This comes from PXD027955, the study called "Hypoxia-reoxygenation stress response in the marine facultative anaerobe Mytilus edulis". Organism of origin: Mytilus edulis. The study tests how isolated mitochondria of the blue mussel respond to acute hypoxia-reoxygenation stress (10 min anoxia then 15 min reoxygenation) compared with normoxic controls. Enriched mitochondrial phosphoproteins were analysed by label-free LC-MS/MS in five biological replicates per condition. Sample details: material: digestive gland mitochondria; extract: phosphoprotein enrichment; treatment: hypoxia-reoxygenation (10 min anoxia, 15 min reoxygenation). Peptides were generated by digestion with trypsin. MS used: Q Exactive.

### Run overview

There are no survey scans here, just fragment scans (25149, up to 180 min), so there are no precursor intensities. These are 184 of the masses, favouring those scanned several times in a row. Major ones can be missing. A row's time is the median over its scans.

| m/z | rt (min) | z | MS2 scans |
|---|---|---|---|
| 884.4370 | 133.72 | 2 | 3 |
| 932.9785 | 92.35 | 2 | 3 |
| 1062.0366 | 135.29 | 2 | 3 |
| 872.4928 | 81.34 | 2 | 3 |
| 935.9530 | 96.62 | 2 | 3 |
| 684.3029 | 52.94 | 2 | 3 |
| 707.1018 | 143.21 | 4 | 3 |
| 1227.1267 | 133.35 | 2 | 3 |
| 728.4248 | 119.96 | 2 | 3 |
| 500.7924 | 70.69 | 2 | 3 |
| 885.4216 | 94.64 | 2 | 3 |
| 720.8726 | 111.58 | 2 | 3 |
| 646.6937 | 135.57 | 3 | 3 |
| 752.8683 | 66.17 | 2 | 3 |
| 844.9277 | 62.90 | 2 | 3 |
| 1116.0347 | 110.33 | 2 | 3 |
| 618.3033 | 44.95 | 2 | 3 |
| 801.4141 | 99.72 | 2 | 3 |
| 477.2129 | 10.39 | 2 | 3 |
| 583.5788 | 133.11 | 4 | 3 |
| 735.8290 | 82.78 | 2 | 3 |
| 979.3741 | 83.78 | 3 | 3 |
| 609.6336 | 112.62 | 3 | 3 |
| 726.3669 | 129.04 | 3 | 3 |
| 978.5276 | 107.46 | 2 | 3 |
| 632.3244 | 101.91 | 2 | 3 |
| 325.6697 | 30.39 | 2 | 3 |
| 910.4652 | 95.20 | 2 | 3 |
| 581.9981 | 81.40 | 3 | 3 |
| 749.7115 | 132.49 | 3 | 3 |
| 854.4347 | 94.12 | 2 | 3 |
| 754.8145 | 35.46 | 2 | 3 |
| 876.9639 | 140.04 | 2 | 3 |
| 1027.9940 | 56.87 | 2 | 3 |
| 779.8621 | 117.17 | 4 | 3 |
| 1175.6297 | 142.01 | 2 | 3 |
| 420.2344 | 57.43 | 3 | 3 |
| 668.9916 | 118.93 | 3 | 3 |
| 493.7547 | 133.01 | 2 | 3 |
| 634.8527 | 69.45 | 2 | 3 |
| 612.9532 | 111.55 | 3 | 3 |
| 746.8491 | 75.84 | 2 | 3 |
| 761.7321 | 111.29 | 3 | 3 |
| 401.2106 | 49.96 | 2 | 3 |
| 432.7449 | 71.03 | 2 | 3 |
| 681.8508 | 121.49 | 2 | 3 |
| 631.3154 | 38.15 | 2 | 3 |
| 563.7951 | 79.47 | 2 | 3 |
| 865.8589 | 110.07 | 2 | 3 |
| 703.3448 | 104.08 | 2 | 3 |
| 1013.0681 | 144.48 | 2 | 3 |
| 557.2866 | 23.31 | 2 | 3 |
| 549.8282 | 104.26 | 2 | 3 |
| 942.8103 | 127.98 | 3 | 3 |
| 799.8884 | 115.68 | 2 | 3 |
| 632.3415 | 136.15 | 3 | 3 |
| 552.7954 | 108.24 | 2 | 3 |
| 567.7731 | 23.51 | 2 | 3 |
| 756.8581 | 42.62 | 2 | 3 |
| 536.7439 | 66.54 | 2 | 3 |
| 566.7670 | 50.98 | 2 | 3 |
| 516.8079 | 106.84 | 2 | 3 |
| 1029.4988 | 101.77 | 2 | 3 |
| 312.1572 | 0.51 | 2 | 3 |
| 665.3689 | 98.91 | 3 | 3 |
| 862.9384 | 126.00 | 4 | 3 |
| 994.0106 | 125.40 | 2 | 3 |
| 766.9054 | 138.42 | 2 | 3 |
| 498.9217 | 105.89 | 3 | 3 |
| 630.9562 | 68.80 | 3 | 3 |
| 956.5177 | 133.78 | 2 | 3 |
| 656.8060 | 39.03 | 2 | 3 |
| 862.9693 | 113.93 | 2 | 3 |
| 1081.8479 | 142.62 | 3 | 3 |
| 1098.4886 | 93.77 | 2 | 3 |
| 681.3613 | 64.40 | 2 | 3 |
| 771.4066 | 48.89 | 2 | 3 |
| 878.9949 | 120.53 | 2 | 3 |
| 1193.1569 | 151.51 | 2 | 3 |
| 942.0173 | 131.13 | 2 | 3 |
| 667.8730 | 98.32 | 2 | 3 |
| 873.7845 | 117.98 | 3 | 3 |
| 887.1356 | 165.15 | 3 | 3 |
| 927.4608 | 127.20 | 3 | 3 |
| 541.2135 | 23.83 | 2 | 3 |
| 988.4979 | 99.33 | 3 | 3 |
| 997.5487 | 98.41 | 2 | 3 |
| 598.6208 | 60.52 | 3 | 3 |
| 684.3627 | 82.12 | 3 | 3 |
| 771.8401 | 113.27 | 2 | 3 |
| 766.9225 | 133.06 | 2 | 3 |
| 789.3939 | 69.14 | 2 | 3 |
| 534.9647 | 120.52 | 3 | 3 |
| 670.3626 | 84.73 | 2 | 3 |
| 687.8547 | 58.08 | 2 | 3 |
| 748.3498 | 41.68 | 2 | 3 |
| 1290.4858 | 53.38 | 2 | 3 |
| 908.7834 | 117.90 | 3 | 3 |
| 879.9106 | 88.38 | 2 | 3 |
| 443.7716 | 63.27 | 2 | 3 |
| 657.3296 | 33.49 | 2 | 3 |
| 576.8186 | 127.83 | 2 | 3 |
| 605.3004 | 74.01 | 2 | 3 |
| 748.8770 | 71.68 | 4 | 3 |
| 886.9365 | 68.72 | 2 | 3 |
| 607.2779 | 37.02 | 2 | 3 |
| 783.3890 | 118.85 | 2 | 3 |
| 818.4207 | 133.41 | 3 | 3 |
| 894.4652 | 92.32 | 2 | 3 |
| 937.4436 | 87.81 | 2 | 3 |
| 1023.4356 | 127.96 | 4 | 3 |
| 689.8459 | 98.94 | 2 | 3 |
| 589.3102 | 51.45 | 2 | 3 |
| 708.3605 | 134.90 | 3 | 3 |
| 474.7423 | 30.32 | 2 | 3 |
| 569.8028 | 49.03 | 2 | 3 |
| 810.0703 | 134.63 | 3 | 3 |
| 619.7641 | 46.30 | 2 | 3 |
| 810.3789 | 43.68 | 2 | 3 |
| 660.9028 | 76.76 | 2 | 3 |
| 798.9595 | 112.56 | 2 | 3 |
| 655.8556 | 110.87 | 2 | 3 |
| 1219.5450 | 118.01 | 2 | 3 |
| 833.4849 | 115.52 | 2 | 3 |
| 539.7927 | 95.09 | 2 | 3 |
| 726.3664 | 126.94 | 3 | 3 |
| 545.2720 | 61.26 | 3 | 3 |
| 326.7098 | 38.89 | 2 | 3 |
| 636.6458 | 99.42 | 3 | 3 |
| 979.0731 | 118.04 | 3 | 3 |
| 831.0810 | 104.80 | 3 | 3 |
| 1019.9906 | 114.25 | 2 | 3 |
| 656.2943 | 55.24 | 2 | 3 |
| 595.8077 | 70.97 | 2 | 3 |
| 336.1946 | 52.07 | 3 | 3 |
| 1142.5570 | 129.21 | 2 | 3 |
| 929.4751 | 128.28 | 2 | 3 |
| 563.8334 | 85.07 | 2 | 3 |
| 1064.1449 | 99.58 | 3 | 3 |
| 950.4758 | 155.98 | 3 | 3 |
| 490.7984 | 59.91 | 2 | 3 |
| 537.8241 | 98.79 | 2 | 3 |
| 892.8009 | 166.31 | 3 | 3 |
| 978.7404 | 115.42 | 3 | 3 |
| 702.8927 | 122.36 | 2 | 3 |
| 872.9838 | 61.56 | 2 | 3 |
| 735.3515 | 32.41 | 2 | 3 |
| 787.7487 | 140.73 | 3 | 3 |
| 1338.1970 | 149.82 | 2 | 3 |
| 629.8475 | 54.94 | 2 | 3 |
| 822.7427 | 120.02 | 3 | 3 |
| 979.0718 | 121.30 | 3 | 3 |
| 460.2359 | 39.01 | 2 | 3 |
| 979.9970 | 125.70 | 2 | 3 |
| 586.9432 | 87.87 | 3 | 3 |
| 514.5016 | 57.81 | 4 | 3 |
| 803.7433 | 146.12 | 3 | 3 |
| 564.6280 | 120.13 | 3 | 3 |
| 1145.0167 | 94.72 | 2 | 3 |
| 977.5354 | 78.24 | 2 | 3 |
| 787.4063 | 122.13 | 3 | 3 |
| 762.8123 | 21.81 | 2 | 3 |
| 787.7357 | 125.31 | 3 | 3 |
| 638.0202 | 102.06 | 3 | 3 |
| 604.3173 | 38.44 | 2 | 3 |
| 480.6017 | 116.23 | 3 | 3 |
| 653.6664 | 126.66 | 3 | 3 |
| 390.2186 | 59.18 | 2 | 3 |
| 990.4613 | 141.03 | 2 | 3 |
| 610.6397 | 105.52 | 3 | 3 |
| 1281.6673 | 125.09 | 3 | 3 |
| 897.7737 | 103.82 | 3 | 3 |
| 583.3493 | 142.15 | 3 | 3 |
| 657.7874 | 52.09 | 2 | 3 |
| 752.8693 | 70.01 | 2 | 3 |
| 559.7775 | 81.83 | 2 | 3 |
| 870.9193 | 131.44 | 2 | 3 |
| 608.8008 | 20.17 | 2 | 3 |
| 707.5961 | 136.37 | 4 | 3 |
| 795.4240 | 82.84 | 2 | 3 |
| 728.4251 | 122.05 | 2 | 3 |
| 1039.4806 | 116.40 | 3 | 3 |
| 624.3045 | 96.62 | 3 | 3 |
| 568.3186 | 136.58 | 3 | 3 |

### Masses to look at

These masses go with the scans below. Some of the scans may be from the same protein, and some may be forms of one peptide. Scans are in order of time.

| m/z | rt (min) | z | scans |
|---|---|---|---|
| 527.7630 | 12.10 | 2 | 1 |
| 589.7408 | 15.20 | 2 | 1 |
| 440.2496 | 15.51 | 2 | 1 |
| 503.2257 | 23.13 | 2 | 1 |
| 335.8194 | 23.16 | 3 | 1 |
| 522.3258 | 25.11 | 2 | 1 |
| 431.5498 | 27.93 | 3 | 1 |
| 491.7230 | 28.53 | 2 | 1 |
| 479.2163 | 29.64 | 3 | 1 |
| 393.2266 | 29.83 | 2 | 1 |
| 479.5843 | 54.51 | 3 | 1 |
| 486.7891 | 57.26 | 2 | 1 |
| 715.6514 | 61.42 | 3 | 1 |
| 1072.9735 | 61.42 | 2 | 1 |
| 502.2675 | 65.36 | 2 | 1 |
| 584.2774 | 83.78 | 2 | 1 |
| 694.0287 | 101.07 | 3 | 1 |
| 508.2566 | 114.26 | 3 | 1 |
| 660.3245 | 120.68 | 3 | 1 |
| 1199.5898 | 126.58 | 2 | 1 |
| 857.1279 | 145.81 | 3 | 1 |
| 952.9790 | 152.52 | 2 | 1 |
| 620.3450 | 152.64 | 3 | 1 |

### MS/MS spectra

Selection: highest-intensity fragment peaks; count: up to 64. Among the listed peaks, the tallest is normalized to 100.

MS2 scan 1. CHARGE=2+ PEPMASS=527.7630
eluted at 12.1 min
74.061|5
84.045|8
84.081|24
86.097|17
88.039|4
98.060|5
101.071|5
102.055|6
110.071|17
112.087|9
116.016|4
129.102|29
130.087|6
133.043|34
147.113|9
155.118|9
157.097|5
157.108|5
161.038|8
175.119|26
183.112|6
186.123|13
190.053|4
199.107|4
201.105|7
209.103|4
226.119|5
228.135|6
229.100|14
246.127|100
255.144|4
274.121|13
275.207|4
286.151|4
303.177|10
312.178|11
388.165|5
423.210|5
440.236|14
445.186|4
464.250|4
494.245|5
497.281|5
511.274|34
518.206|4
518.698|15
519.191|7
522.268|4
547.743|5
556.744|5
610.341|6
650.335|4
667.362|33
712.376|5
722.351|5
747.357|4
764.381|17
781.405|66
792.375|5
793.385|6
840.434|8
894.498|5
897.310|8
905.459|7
Best candidate: C[Carbamidomethyl]LNGVAHQR - near certain
Source protein: Transmembrane protein 120B,Transmembrane protein 120 homolog,Transmembrane protein 120B-B,Transmembrane protein 120A,Transmembrane protein 120B-A (MEDL_9252, A0A8S3QC25)
Interpreted peaks: 246.13 (a2), 781.41 (y7), 133.04 (a1), 511.27 (y4), 667.36 (y6), 129.10 (int. GV-CO), 175.12 (y1), 86.10 (imm(L/I)), 110.07 (imm(H)), 764.38 (y7-NH3), 440.24 (y3), 274.12 (b2), 303.18 (y2), 112.09 (imm(R-NH3)), 84.05 (imm(Q-NH3)), 610.34 (y5), 228.14 (int. LN), 157.10 (int. GV), 423.21 (y3-NH3), 157.11 (y1-H2O), 894.50 (y8), 494.25 (y4-NH3), 388.17 (b3), 101.07 (imm(Q)), 209.10 (int. AH), 445.19 (b4), 650.34 (y6-NH3), 286.15 (y2-NH3)

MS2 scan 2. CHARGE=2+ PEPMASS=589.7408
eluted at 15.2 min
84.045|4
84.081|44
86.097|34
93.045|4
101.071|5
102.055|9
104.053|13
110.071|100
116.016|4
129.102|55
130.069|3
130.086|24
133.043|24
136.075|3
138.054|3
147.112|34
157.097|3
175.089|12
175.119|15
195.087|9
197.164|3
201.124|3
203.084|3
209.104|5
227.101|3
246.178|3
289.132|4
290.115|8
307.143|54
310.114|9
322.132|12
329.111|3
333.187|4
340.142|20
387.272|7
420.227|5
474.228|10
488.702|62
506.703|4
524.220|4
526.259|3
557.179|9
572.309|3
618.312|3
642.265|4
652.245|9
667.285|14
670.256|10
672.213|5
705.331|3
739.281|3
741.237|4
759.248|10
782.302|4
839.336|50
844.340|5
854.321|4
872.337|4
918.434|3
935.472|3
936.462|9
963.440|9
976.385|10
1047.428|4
Best candidate: MAHGDC[Carbamidomethyl]SLC[Carbamidomethyl]K - near certain
Source protein: PLXNA (MEDL_46096, A0A8S3TIR9)
Interpreted peaks: 110.07 (imm(H)), 488.70 (y8^2), 129.10 (y1-H2O), 307.14 (y2), 839.34 (y7), 84.08 (imm(K-NH3)), 147.11 (y1), 86.10 (imm(L/I)), 133.04 (imm(C(cam))), 130.09 (y1-NH3), 340.14 (b3), 667.29 (y5), 104.05 (imm(M)), 322.13 (b3-H2O), 175.09 (a2), 976.39 (y8), 759.25 (b7), 310.11 (int. HGD), 195.09 (int. HG), 290.12 (y2-NH3), 209.10 (int. AH), 672.21 (b6), 420.23 (y3), 844.34 (a8), 872.34 (b8), 289.13 (y2-H2O), 524.22 (y9^2), 782.30 (y6), 1047.43 (y9), 854.32 (b8-H2O), 741.24 (b7-H2O), 201.12 (int. SL), 203.08 (b2)

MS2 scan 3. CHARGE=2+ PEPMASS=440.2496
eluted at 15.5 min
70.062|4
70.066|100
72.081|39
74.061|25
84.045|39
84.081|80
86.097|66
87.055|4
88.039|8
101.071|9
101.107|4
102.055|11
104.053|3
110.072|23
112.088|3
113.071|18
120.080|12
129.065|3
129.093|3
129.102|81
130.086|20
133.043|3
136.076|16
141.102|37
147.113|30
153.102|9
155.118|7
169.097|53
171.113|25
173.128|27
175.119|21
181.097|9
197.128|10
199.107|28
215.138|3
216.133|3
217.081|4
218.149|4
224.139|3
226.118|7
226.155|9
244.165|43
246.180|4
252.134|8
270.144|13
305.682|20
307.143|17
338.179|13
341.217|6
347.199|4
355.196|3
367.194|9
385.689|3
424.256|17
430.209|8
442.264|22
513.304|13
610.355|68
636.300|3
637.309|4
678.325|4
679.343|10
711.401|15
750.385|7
Best candidate: no peptide assigned

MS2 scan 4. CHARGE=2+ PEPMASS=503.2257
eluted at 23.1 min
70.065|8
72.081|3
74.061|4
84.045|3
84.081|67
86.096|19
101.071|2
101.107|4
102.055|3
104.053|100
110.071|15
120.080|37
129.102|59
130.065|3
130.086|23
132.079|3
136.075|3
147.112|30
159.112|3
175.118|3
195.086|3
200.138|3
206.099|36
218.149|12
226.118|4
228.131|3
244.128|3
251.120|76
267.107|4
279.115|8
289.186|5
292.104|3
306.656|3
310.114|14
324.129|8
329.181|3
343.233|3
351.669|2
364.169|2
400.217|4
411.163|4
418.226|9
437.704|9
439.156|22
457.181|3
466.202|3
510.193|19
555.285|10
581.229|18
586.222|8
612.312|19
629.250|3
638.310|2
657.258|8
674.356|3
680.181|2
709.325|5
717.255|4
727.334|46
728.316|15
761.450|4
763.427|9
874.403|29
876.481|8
Best candidate: MFDGHEAAK - near certain
Source protein: AUH (MEDL_12430, A0A8S3QPT5)
Interpreted peaks: 104.05 (imm(M)), 251.12 (a2), 84.08 (imm(K-NH3)), 129.10 (y1-H2O), 727.33 (y7), 120.08 (imm(F)), 147.11 (y1), 874.40 (y8), 130.09 (y1-NH3), 439.16 (int. DGHE), 612.31 (y6), 110.07 (imm(H)), 310.11 (int. DGH), 218.15 (y2), 555.29 (y5), 418.23 (y4), 437.70 (y8^2), 324.13 (int. GHE), 279.12 (b2), 289.19 (y3), 709.33 (y7-H2O), 400.22 (y4-H2O), 267.11 (int. HE), 101.11 (imm(K)), 200.14 (y2-H2O), 306.66 (y6^2), 195.09 (int. GH), 457.18 (int. FDGH), 102.06 (imm(E)), 84.05 (imm(E-H2O)), 364.17 (y7^2)

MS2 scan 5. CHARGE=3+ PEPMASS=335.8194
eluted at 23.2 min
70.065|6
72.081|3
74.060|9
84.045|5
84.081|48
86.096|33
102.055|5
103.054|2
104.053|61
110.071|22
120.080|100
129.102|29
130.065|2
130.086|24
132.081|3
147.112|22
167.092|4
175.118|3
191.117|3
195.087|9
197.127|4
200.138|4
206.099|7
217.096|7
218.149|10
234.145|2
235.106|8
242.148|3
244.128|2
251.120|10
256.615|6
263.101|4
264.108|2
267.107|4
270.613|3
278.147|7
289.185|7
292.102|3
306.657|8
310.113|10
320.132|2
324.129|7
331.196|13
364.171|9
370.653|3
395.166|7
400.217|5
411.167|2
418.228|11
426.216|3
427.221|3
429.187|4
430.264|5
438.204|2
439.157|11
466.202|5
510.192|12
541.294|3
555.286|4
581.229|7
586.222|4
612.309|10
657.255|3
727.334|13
The same neutral mass as scan 4, in a different charge state and at about the same time. Recurring here: scan 4's y2, y3, y4, y5, y6, y6^2, y7 and y7^2.
Best candidate: MFDGHEAAK - near certain
Source protein: AUH (MEDL_12430, A0A8S3QPT5)
Interpreted peaks: 120.08 (imm(F)), 104.05 (imm(M)), 84.08 (imm(K-NH3)), 129.10 (y1-H2O), 130.09 (y1-NH3), 110.07 (imm(H)), 147.11 (y1), 727.33 (y7), 439.16 (int. DGHE), 418.23 (y4), 251.12 (a2), 310.11 (int. DGH), 218.15 (y2), 612.31 (y6), 74.06 (y1^2), 195.09 (int. GH), 364.17 (y7^2), 306.66 (y6^2), 235.11 (int. FD-CO), 278.15 (y5^2), 395.17 (int. GHEA), 289.19 (y3), 324.13 (int. GHE), 102.06 (imm(E)), 84.05 (imm(E-H2O)), 400.22 (y4-H2O), 167.09 (int. GH-CO), 429.19 (y8-NH3^2), 555.29 (y5), 200.14 (y2-H2O), 263.10 (int. FD), 267.11 (int. HE)

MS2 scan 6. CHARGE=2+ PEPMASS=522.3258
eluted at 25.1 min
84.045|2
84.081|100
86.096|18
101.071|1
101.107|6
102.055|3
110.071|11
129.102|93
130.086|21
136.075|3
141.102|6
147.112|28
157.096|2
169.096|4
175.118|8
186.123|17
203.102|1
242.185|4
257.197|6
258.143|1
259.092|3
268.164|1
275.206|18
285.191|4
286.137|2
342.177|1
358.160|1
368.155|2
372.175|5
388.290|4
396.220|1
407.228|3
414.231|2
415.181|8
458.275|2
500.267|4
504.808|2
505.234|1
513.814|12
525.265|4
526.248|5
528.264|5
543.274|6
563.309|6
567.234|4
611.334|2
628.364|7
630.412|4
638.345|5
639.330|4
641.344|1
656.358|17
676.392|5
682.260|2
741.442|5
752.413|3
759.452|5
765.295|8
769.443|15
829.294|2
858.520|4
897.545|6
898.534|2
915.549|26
Best candidate: KGVEEIIKK - near certain
Source protein: E2.7.3.3 (MEDL_17600, A0A8S3R8F7)
Interpreted peaks: 84.08 (imm(K-NH3)), 129.10 (y1-H2O), 147.11 (y1), 915.55 (y8), 130.09 (y1-NH3), 275.21 (y2), 86.10 (imm(L/I)), 186.12 (b2), 656.36 (b6), 769.44 (b7), 513.81 (precursor-NH3^2), 415.18 (int. GVEE), 628.36 (a6), 101.11 (a1), 257.20 (a3), 543.27 (b5), 897.55 (b8), 372.18 (int. EEI), 741.44 (y6-H2O), 759.45 (y6), 526.25 (b5-NH3), 638.35 (b6-H2O), 858.52 (y7), 639.33 (b6-NH3), 285.19 (b3), 388.29 (y3), 169.10 (b2-NH3), 630.41 (y5), 525.27 (b5-H2O), 242.19 (int. IK), 259.09 (int. EE), 752.41 (b7-NH3), 102.06 (imm(E)), 157.10 (int. GV), 84.05 (imm(E-H2O)), 458.28 (y8^2), 286.14 (int. GVE), 414.23 (b4), 396.22 (b4-H2O), 268.16 (b3-NH3), 358.16 (int. VEE)

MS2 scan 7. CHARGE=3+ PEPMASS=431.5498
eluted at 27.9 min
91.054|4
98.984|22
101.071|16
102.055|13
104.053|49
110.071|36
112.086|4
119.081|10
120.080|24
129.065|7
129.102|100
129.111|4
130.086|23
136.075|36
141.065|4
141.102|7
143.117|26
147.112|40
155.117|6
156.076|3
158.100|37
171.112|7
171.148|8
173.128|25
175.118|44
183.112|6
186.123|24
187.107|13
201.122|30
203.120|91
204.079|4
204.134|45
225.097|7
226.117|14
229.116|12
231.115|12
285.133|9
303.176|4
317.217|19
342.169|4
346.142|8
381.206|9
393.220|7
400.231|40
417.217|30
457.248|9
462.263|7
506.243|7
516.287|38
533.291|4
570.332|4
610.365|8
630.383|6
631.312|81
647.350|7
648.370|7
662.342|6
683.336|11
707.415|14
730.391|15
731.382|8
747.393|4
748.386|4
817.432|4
Best candidate: none found

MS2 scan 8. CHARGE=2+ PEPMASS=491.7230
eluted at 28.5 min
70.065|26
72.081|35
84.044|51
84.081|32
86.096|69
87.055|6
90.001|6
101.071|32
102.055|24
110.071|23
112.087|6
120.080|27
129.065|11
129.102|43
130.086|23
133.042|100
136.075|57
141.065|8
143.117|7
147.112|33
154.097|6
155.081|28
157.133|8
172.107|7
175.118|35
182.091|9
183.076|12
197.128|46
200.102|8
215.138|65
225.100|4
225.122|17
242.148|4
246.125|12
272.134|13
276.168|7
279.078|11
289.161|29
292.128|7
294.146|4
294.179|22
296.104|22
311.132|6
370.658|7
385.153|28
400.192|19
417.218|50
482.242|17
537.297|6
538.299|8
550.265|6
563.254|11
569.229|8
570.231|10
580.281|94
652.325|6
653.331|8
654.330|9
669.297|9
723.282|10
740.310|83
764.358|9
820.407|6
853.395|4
Best candidate: ELC[Carbamidomethyl]YQNR - near certain
Source protein: Proteasome subunit beta (MEDL_34895, A0A8S3SNE4)
Interpreted peaks: 133.04 (imm(C(cam))), 580.28 (y4), 740.31 (y5), 86.10 (imm(L/I)), 215.14 (a2), 136.08 (imm(Y)), 84.04 (imm(E-H2O)), 417.22 (y3), 175.12 (y1), 101.07 (imm(Q)), 289.16 (y2), 385.15 (b3-H2O), 102.06 (a1), 400.19 (y3-NH3), 225.12 (b2-H2O), 272.13 (y2-NH3), 563.25 (y4-NH3), 723.28 (y5-NH3), 370.66 (y5^2), 292.13 (int. YQ), 112.09 (imm(R-NH3)), 87.06 (imm(N)), 853.40 (y6)

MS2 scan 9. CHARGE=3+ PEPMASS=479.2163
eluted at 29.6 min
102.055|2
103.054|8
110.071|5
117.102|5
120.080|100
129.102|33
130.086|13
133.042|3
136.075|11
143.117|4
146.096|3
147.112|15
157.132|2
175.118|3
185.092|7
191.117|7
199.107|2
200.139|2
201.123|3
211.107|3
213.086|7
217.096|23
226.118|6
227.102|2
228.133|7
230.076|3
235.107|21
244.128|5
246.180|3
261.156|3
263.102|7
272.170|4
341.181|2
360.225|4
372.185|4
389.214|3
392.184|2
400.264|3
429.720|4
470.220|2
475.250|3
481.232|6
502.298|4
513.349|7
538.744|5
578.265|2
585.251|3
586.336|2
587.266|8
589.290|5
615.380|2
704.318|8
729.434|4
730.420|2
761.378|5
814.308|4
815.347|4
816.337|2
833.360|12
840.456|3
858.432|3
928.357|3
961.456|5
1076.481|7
Best candidate: FDPDKEDNDNVK - near certain
Source protein: PLXNA (MEDL_46096, A0A8S3TIR9)
Interpreted peaks: 120.08 (imm(F)), 129.10 (y1-H2O), 235.11 (a2), 147.11 (y1), 130.09 (y1-NH3), 833.36 (y7), 587.27 (y10^2), 704.32 (y6), 263.10 (b2), 1076.48 (y9), 213.09 (int. DP), 185.09 (int. DP-CO), 481.23 (y8^2), 961.46 (y8), 538.74 (y9^2), 589.29 (y5), 244.13 (int. DK), 815.35 (y7-H2O), 360.23 (y3), 585.25 (int. PDKED), 246.18 (y2), 475.25 (y4), 230.08 (int. DN), 816.34 (y7-NH3), 341.18 (int. PDK), 102.06 (imm(E)), 578.27 (y10-H2O^2), 470.22 (int. PDKE)

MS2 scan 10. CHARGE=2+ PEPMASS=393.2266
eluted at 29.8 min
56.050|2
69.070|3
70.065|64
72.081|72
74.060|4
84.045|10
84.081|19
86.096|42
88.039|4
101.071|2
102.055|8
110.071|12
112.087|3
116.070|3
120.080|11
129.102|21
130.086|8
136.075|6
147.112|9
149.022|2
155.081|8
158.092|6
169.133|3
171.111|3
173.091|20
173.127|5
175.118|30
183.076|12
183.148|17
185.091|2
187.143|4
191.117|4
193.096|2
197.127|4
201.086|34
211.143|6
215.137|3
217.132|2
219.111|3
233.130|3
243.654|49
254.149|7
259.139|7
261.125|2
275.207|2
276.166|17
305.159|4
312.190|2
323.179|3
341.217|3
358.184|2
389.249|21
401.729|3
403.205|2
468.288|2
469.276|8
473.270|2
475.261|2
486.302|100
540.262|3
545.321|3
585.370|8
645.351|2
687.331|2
Best candidate: EAVPITR - very likely
Source protein: PLXNA (MEDL_46096, A0A8S3TIR9)
Interpreted peaks: 486.30 (y4), 72.08 (imm(V)), 70.07 (imm(P)), 243.65 (y4^2), 86.10 (imm(L/I)), 201.09 (b2), 175.12 (y1), 389.25 (y3), 173.09 (a2), 183.15 (int. PI-CO), 276.17 (y2), 183.08 (b2-H2O), 84.05 (imm(E-H2O)), 469.28 (y4-NH3), 585.37 (y5), 102.06 (a1), 259.14 (y2-NH3), 158.09 (y1-NH3), 211.14 (int. PI), 197.13 (int. VP), 187.14 (int. IT-CO), 74.06 (imm(T)), 112.09 (imm(R-NH3)), 169.13 (int. VP-CO), 171.11 (int. AV), 215.14 (int. IT), 468.29 (y4-H2O), 312.19 (int. PIT)

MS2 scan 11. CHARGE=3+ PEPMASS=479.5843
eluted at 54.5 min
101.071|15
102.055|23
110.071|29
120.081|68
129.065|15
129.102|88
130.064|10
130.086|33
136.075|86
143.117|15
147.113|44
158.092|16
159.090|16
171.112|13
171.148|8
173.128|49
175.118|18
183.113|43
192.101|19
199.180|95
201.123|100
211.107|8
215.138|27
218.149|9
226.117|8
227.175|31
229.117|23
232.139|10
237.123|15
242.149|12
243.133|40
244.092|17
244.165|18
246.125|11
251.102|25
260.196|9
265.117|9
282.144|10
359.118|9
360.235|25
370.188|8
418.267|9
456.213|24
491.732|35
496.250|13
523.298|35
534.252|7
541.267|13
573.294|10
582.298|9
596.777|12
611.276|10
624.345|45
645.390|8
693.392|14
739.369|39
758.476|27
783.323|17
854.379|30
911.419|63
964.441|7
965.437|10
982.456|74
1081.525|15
Best candidate: ILEVAGDDTYGRK - near certain
Source protein: Uncharacterized protein (MEDL_4383, A0A8S3PY65)
Interpreted peaks: 201.12 (int. EV-CO), 199.18 (a2), 129.10 (y1-H2O), 136.08 (imm(Y)), 982.46 (y9), 911.42 (y8), 624.35 (y5), 147.11 (y1), 243.13 (int. LE), 739.37 (y6), 491.73 (y9^2), 523.30 (y4), 130.09 (y1-NH3), 227.18 (b2), 215.14 (int. LE-CO), 360.24 (y3), 456.21 (y8^2), 229.12 (int. EV), 102.06 (imm(E)), 244.09 (int. AGD), 143.12 (int. VA-CO), 129.07 (int. AG), 101.07 (int. AG-CO), 1081.53 (y10), 237.12 (int. TY-CO), 541.27 (y10^2), 171.11 (int. VA), 596.78 (y11-H2O^2), 965.44 (y9-NH3), 359.12 (int. AGDD), 265.12 (int. TY), 370.19 (y6^2), 211.11 (int. EV-H2O), 964.44 (y9-H2O)

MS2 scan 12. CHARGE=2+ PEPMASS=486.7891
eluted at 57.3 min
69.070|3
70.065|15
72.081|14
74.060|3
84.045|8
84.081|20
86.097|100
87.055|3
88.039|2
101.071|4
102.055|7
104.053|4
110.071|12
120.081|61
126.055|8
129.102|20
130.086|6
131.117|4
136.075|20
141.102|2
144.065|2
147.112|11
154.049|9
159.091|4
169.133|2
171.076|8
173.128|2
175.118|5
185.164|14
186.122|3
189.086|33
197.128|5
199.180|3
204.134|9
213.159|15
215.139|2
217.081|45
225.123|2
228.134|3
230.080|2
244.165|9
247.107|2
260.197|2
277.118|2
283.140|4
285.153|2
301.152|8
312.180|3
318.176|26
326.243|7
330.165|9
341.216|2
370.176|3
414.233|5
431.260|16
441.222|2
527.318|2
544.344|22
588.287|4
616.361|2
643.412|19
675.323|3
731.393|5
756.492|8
Best candidate: SEIVIINGK - near certain
Source protein: PLXNA (MEDL_46096, A0A8S3TIR9)
Interpreted peaks: 86.10 (imm(L/I)), 217.08 (b2), 189.09 (a2), 318.18 (y3), 544.34 (y5), 129.10 (y1-H2O), 84.08 (imm(K-NH3)), 643.41 (y6), 431.26 (y4), 213.16 (int. IV), 72.08 (imm(V)), 185.16 (int. IV-CO), 147.11 (y1), 204.13 (y2), 330.17 (b3), 301.15 (y3-NH3), 84.05 (imm(E-H2O)), 756.49 (y7), 102.06 (imm(E)), 326.24 (int. IVI), 130.09 (y1-NH3), 414.23 (y4-NH3), 87.06 (imm(N)), 186.12 (y2-H2O), 228.13 (int. IN), 527.32 (y5-NH3), 285.15 (int. ING), 341.22 (int. IIN)

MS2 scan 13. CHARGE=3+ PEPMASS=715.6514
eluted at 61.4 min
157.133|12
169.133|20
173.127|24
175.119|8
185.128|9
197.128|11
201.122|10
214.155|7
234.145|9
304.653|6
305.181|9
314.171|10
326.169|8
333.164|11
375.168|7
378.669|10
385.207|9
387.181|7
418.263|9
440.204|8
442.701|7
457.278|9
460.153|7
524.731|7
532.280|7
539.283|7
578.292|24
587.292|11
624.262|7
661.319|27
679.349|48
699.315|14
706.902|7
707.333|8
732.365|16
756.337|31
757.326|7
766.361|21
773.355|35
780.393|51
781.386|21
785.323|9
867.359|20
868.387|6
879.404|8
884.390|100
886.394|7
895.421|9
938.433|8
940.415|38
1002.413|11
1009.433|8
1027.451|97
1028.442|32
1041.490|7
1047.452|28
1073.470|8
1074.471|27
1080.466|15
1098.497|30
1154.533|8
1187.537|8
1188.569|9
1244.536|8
Best candidate: VPVENC[Carbamidomethyl]GQYASC[Carbamidomethyl]TTC[Carbamidomethyl]LASK - near certain
Source protein: PLXNA (MEDL_46096, A0A8S3TIR9)
Interpreted peaks: 884.39 (b8), 1027.45 (y9), 780.39 (y7), 679.35 (y6), 940.42 (y8), 756.34 (b7), 1098.50 (y10), 1047.45 (b9), 578.29 (y5), 867.36 (b8-NH3), 169.13 (a2), 1080.47 (y10-H2O), 699.32 (b6), 157.13 (int. LA-CO), 197.13 (b2), 201.12 (y4-NH3^2), 418.26 (y4), 234.15 (y2), 185.13 (int. LA), 305.18 (y3), 1187.54 (b11-H2O), 1244.54 (y11-NH3), 326.17 (int. PVE), 1009.43 (y9-H2O), 375.17 (int. TC[Carbamidomethyl]L), 539.28 (b5)

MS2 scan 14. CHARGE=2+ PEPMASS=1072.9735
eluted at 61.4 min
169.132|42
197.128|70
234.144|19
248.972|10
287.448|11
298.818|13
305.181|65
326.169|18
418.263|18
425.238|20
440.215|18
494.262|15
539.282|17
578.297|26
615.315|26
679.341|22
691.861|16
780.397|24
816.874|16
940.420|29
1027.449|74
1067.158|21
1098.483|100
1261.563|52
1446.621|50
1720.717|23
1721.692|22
The same neutral mass as scan 13, at another charge and at about the same time. The peaks in common include that scan's y3, y4, y5, y6, y7, y8, y9 and y10.
Best candidate: VPVENC[Carbamidomethyl]GQYASC[Carbamidomethyl]TTC[Carbamidomethyl]LASK - near certain
Source protein: PLXNA (MEDL_46096, A0A8S3TIR9)
Interpreted peaks: 1098.48 (y10), 1027.45 (y9), 197.13 (b2), 305.18 (y3), 1261.56 (y11), 1446.62 (y13), 169.13 (a2), 940.42 (y8), 578.30 (y5), 780.40 (y7), 1720.72 (y15), 679.34 (y6), 425.24 (b4), 234.14 (y2), 326.17 (int. PVE), 418.26 (y4), 440.22 (int. PVEN), 539.28 (b5)

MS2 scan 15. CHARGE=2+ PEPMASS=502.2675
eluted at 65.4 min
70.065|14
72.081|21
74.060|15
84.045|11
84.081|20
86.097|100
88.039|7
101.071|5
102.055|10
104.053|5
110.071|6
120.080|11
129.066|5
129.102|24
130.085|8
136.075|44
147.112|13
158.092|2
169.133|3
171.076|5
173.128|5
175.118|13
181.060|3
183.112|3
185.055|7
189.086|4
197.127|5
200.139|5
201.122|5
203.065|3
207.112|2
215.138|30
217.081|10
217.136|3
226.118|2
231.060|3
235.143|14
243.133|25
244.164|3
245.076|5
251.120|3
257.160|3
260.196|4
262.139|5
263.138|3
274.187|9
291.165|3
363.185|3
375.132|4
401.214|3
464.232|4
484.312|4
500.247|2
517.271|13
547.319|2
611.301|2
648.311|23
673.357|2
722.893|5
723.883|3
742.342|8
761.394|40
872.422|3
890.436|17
Best candidate: IEIMNEVR - near certain
Source protein: ENAH (MEDL_17985, A0A8S3R2S3)
Interpreted peaks: 86.10 (imm(L/I)), 761.39 (y6), 215.14 (a2), 243.13 (b2), 648.31 (y5), 72.08 (imm(V)), 890.44 (y7), 517.27 (y4), 175.12 (y1), 84.05 (imm(E-H2O)), 102.06 (imm(E)), 274.19 (y2), 104.05 (imm(M)), 375.13 (int. MNE), 872.42 (y7-H2O), 257.16 (y2-NH3), 500.25 (y4-NH3), 158.09 (y1-NH3)

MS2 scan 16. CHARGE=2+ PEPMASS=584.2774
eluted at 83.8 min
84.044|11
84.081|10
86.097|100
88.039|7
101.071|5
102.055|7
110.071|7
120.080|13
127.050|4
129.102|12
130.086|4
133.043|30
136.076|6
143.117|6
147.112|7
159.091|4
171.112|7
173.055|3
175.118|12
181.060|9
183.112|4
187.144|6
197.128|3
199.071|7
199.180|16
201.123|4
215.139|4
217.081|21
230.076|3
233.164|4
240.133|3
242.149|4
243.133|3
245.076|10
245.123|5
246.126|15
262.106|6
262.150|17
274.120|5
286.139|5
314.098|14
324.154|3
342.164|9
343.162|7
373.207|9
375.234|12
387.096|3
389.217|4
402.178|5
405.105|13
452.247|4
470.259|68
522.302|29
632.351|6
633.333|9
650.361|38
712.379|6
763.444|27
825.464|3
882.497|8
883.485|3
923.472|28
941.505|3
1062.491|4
Best candidate: DEC[Carbamidomethyl]LQFISR - near certain
Source protein: Proteasome subunit beta (MEDL_34895, A0A8S3SNE4)
Interpreted peaks: 86.10 (imm(L/I)), 650.36 (y5), 133.04 (imm(C(cam))), 522.30 (y4), 923.47 (y7), 763.44 (y6), 217.08 (a2), 262.15 (y2), 246.13 (int. C[Carbamidomethyl]L-CO), 405.11 (b3), 120.08 (imm(F)), 175.12 (y1), 375.23 (y3), 84.04 (imm(E-H2O)), 245.08 (b2), 633.33 (y5-NH3), 88.04 (a1), 102.06 (imm(E)), 632.35 (y5-H2O), 402.18 (int. C[Carbamidomethyl]LQ), 101.07 (imm(Q)), 274.12 (int. C[Carbamidomethyl]L), 245.12 (y2-NH3), 389.22 (int. LQF), 183.11 (int. IS-H2O), 242.15 (int. LQ), 201.12 (int. IS), 387.10 (b3-H2O)

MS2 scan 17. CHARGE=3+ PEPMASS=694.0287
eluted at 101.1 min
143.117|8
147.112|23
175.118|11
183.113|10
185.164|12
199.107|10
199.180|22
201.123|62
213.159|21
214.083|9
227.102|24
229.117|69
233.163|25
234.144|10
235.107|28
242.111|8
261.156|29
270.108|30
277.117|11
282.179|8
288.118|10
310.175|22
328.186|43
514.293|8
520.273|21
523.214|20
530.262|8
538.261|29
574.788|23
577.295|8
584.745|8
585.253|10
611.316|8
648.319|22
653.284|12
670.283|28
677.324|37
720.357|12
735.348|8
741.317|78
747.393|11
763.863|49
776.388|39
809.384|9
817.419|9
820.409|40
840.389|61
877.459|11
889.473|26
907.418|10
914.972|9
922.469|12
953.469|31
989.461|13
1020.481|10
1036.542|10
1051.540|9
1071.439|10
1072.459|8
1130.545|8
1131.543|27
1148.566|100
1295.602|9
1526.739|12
Best candidate: EVVIIGSSFPEIRN[Deamidated]GNGYK - very likely; EVVIIGSSFPEIRNGN[Deamidated]GYK - long shot
Too few site-determining ions to place the modification firmly.
Source protein: PLXNA (MEDL_46096, A0A8S3TIR9)
Interpreted peaks (best match): 1148.57 (y10), 229.12 (b2), 201.12 (a2), 763.86 (y14^2), 328.19 (b3), 820.41 (y15^2), 538.26 (y5), 235.11 (int. SF), 1131.54 (y10-NH3), 227.10 (int. PE), 574.79 (y10^2), 147.11 (y1), 648.32 (y11^2), 310.18 (y2), 213.16 (int. VI), 185.16 (int. VI-CO), 653.28 (y6), 922.47 (y8), 1526.74 (y14), 199.11 (int. PE-CO), 809.38 (y7), 611.32 (int. PEIRN[Deamidated]), 735.35 (y13^2), 1130.55 (y10-H2O)

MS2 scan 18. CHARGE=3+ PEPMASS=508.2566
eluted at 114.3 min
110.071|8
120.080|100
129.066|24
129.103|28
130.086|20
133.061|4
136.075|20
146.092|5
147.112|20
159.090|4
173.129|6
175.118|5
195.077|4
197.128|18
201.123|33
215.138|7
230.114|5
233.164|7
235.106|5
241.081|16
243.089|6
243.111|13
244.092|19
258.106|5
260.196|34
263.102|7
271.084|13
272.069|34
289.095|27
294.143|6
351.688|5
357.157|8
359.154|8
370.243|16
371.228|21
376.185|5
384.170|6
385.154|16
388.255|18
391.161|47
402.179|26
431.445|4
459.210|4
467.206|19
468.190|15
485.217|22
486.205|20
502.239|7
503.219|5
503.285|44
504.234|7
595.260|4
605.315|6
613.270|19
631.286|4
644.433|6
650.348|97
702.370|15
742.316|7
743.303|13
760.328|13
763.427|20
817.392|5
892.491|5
Best candidate: QC[Carbamidomethyl]LTQELFDQLK - near certain
Source protein: E2.7.3.3 (MEDL_17600, A0A8S3R8F7)
Interpreted peaks: 120.08 (imm(F)), 650.35 (y5), 391.16 (int. FDQ), 503.29 (y4), 260.20 (y2), 272.07 (b2-NH3), 129.10 (y1-H2O), 289.10 (b2), 402.18 (b3), 485.22 (b4-H2O), 371.23 (y3-NH3), 147.11 (y1), 130.09 (y1-NH3), 486.21 (b4-NH3), 763.43 (y6), 244.09 (int. DQ), 613.27 (b5-H2O), 388.26 (y3), 197.13 (int. LT-H2O), 385.15 (b3-NH3), 370.24 (y3-H2O), 760.33 (b6), 271.08 (b2-H2O), 743.30 (b6-NH3), 359.15 (int. TQE), 263.10 (int. FD), 215.14 (int. LT), 742.32 (b6-H2O), 384.17 (b3-H2O), 376.19 (int. LFD), 258.11 (int. QE), 235.11 (int. FD-CO), 230.11 (int. TQ), 631.29 (b5)

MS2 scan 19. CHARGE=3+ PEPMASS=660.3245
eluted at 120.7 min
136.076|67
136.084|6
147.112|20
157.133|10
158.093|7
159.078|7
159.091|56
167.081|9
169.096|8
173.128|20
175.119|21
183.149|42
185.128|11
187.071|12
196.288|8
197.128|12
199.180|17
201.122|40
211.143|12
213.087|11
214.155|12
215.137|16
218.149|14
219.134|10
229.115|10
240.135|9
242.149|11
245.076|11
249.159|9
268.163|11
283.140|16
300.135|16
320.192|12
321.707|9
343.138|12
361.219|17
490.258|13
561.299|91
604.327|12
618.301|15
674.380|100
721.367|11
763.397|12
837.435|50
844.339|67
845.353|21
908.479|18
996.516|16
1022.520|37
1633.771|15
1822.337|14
Best candidate: MPAVSDQDLNAYLAEVSR - near certain
Source protein: PLXNA (MEDL_46096, A0A8S3TIR9)
Interpreted peaks: 674.38 (y6), 561.30 (y5), 844.34 (b8), 136.08 (imm(Y)), 837.44 (y7), 201.12 (int. DL-CO), 1022.52 (y9), 175.12 (y1), 908.48 (y8), 361.22 (y3), 300.14 (b3), 490.26 (y4), 268.16 (int. PAV), 185.13 (int. LA), 157.13 (int. LA-CO), 229.12 (int. DL), 169.10 (int. PA), 158.09 (y1-NH3)

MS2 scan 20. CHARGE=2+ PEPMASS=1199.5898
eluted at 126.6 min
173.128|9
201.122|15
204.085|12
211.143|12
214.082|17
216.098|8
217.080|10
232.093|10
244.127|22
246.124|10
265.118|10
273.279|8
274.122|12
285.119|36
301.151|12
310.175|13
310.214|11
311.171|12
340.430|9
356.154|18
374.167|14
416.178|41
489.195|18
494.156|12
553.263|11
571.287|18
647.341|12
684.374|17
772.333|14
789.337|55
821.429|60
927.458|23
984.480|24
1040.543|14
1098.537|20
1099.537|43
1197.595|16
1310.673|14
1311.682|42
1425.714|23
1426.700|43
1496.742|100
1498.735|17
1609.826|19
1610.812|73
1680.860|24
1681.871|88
Best candidate: SGSAADTQAIADIVNYHLNFYK - near certain
Source protein: Proteasome subunit beta (MEDL_34895, A0A8S3SNE4)
Interpreted peaks: 1496.74 (y12), 821.43 (y6), 789.34 (b9), 416.18 (int. ADTQ), 285.12 (b4-H2O), 1680.86 (y14), 984.48 (y7), 1425.71 (y11), 1098.54 (y8), 1609.83 (y13), 489.20 (b6), 571.29 (y4), 356.15 (b5-H2O), 214.08 (b3-H2O), 684.37 (y5), 1197.60 (y9), 1310.67 (y10), 374.17 (b5), 310.18 (y2), 301.15 (int. TQA), 232.09 (b3), 217.08 (int. DT), 216.10 (int. GSA)

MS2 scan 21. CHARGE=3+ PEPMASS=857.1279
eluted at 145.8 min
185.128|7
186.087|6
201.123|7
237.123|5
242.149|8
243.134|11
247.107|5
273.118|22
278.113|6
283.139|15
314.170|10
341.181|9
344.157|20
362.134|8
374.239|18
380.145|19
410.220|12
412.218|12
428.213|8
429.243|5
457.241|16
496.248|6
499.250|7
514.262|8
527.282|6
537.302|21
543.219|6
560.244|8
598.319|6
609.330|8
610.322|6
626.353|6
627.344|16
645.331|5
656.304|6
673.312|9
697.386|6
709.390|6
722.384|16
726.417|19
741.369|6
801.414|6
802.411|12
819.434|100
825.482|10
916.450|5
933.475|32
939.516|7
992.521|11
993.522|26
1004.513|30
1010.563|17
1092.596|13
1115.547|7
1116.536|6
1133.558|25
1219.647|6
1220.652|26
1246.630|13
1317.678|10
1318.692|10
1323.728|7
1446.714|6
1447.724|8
Best candidate: SGQALGLVVGGALEALEANPGQYNLK - near certain
Source protein: Acyltransferase (MEDL_33992, A0A8S3SR36)
Interpreted peaks: 819.43 (y7), 933.48 (y8), 1004.51 (y9), 1133.56 (y10), 273.12 (b3), 537.30 (y4), 344.16 (b4), 726.42 (b8), 374.24 (y3), 1010.56 (b12), 722.38 (y6), 457.24 (b5), 627.34 (b7), 283.14 (int. ANP), 1246.63 (y11), 802.41 (y7-NH3), 410.22 (y7^2), 243.13 (int. LE), 1318.69 (y12 isotope), 1317.68 (y12), 314.17 (int. ALE), 825.48 (b9), 514.26 (b6), 560.24 (int. PGQYN), 1447.72 (y13 isotope), 609.33 (b7-H2O), 428.21 (int. LEAN), 242.15 (int. ALG), 1323.73 (b15), 185.13 (int. AL), 1115.55 (y10-H2O), 939.52 (b11), 610.32 (b7-NH3), 1446.71 (y13), 186.09 (int. GQ), 496.25 (b6-H2O), 709.39 (b8-NH3), 1116.54 (y10-NH3), 278.11 (int. YN), 916.45 (y8-NH3), 429.24 (a5)

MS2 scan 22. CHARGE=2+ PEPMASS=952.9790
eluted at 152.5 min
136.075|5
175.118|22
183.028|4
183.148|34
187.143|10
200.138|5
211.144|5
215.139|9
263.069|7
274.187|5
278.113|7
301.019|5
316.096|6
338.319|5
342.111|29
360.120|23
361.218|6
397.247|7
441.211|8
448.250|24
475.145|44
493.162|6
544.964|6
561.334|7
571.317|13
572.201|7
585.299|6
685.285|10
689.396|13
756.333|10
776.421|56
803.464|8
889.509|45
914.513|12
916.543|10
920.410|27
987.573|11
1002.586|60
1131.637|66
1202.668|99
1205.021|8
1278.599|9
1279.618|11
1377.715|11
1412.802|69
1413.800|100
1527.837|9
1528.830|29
Best candidate: ETM[Oxidation]DPIAELLSQLSSVR - very likely
Source protein: KCMF1 (MEDL_11804, A0A8S3QPZ5)
Interpreted peaks: 1413.80 (y13 isotope), 1202.67 (y11), 1412.80 (y13), 1131.64 (y10), 1002.59 (y9), 776.42 (y7), 889.51 (y8), 475.15 (b4-H2O), 183.15 (int. PI-CO), 448.25 (y4), 360.12 (b3-H2O), 175.12 (y1), 689.40 (y6), 685.29 (b6-H2O), 1527.84 (y14), 263.07 (int. M[Oxidation]D), 561.33 (y5), 572.20 (b5-H2O), 361.22 (y3), 493.16 (b4), 211.14 (int. PI), 274.19 (y2)

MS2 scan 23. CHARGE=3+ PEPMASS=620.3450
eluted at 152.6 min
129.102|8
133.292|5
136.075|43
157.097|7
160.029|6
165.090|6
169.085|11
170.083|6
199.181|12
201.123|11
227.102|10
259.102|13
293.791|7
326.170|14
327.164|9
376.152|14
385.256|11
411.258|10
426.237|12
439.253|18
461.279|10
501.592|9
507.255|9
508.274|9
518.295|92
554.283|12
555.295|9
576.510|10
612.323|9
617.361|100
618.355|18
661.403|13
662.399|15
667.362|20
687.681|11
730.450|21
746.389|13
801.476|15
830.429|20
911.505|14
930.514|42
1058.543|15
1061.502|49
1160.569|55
Best candidate: LPEVLDYVEAIVGSNIK - near certain
Source protein: phytanoyl-CoA dioxygenase (MEDL_56476, A0A8S3UQ27)
Interpreted peaks: 617.36 (y6), 518.30 (y5), 136.08 (imm(Y)), 930.51 (y9), 730.45 (y7), 830.43 (b7), 667.36 (b6), 439.25 (b4), 1058.54 (b9), 801.48 (y8), 911.51 (b8-H2O), 326.17 (int. PEV), 259.10 (int. GSN), 554.28 (int. PEVLD), 411.26 (a4), 227.10 (int. PE), 461.28 (y4), 129.10 (y1-H2O), 157.10 (int. VG)

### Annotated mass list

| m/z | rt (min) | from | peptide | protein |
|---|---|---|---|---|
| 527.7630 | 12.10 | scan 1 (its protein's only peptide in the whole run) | C[Carbamidomethyl]LNGVAHQR | Transmembrane protein 120B,Transmembrane protein 120 homolog,Transmembrane protein 120B-B,Transmembrane protein 120A,Transmembrane protein 120B-A (A0A8S3QC25) (rests on one peptide) |
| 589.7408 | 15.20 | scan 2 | MAHGDC[Carbamidomethyl]SLC[Carbamidomethyl]K | PLXNA (A0A8S3TIR9) |
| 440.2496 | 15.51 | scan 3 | no label | - |
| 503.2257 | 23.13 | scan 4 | MFDGHEAAK | AUH (A0A8S3QPT5) |
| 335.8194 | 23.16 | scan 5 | MFDGHEAAK | AUH (A0A8S3QPT5) |
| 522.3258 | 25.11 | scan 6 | KGVEEIIKK | E2.7.3.3 (A0A8S3R8F7) |
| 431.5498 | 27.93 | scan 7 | no label | - |
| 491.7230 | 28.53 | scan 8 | ELC[Carbamidomethyl]YQNR | Proteasome subunit beta (A0A8S3SNE4) |
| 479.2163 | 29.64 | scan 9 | FDPDKEDNDNVK | PLXNA (A0A8S3TIR9) |
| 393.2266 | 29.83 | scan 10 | EAVPITR | PLXNA (A0A8S3TIR9) |
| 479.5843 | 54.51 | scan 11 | ILEVAGDDTYGRK | Uncharacterized protein (A0A8S3PY65) |
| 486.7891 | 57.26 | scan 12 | SEIVIINGK | PLXNA (A0A8S3TIR9) |
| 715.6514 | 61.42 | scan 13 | VPVENC[Carbamidomethyl]GQYASC[Carbamidomethyl]TTC[Carbamidomethyl]LASK | PLXNA (A0A8S3TIR9) |
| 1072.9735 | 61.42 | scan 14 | VPVENC[Carbamidomethyl]GQYASC[Carbamidomethyl]TTC[Carbamidomethyl]LASK | PLXNA (A0A8S3TIR9) |
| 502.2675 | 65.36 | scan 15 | IEIMNEVR | ENAH (A0A8S3R2S3) |
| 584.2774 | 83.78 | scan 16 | DEC[Carbamidomethyl]LQFISR | Proteasome subunit beta (A0A8S3SNE4) |
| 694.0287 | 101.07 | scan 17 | EVVIIGSSFPEIRN[Deamidated]GNGYK (site uncertain) | PLXNA (A0A8S3TIR9) |
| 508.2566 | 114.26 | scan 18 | QC[Carbamidomethyl]LTQELFDQLK | E2.7.3.3 (A0A8S3R8F7) |
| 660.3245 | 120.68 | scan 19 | MPAVSDQDLNAYLAEVSR | PLXNA (A0A8S3TIR9) |
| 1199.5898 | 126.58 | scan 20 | SGSAADTQAIADIVNYHLNFYK | Proteasome subunit beta (A0A8S3SNE4) |
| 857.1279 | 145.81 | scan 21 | SGQALGLVVGGALEALEANPGQYNLK | Acyltransferase (A0A8S3SR36) |
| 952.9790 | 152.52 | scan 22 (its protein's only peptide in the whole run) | ETM[Oxidation]DPIAELLSQLSSVR | KCMF1 (A0A8S3QPZ5) (rests on one peptide) |
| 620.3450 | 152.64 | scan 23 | LPEVLDYVEAIVGSNIK | phytanoyl-CoA dioxygenase (A0A8S3UQ27) |

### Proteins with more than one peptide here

- Scans 2, 9, 10, 12, 13, 14, 17 and 19: 7 peptides of PLXNA (MEDL_46096, A0A8S3TIR9). These scans cover residues 492-510, 735-753, 824-833, 1115-1126, 1130-1138, 1536-1542 and 1688-1705 of its 1743 residues.
- Scans 6 and 18: 2 peptides of E2.7.3.3 (MEDL_17600, A0A8S3R8F7). These scans cover residues 26-37 and 340-348 of its 352 residues.
- Scans 8, 16 and 20: 3 peptides of Proteasome subunit beta (MEDL_34895, A0A8S3SNE4). These scans cover residues 63-84, 102-108 and 167-175 of its 218 residues.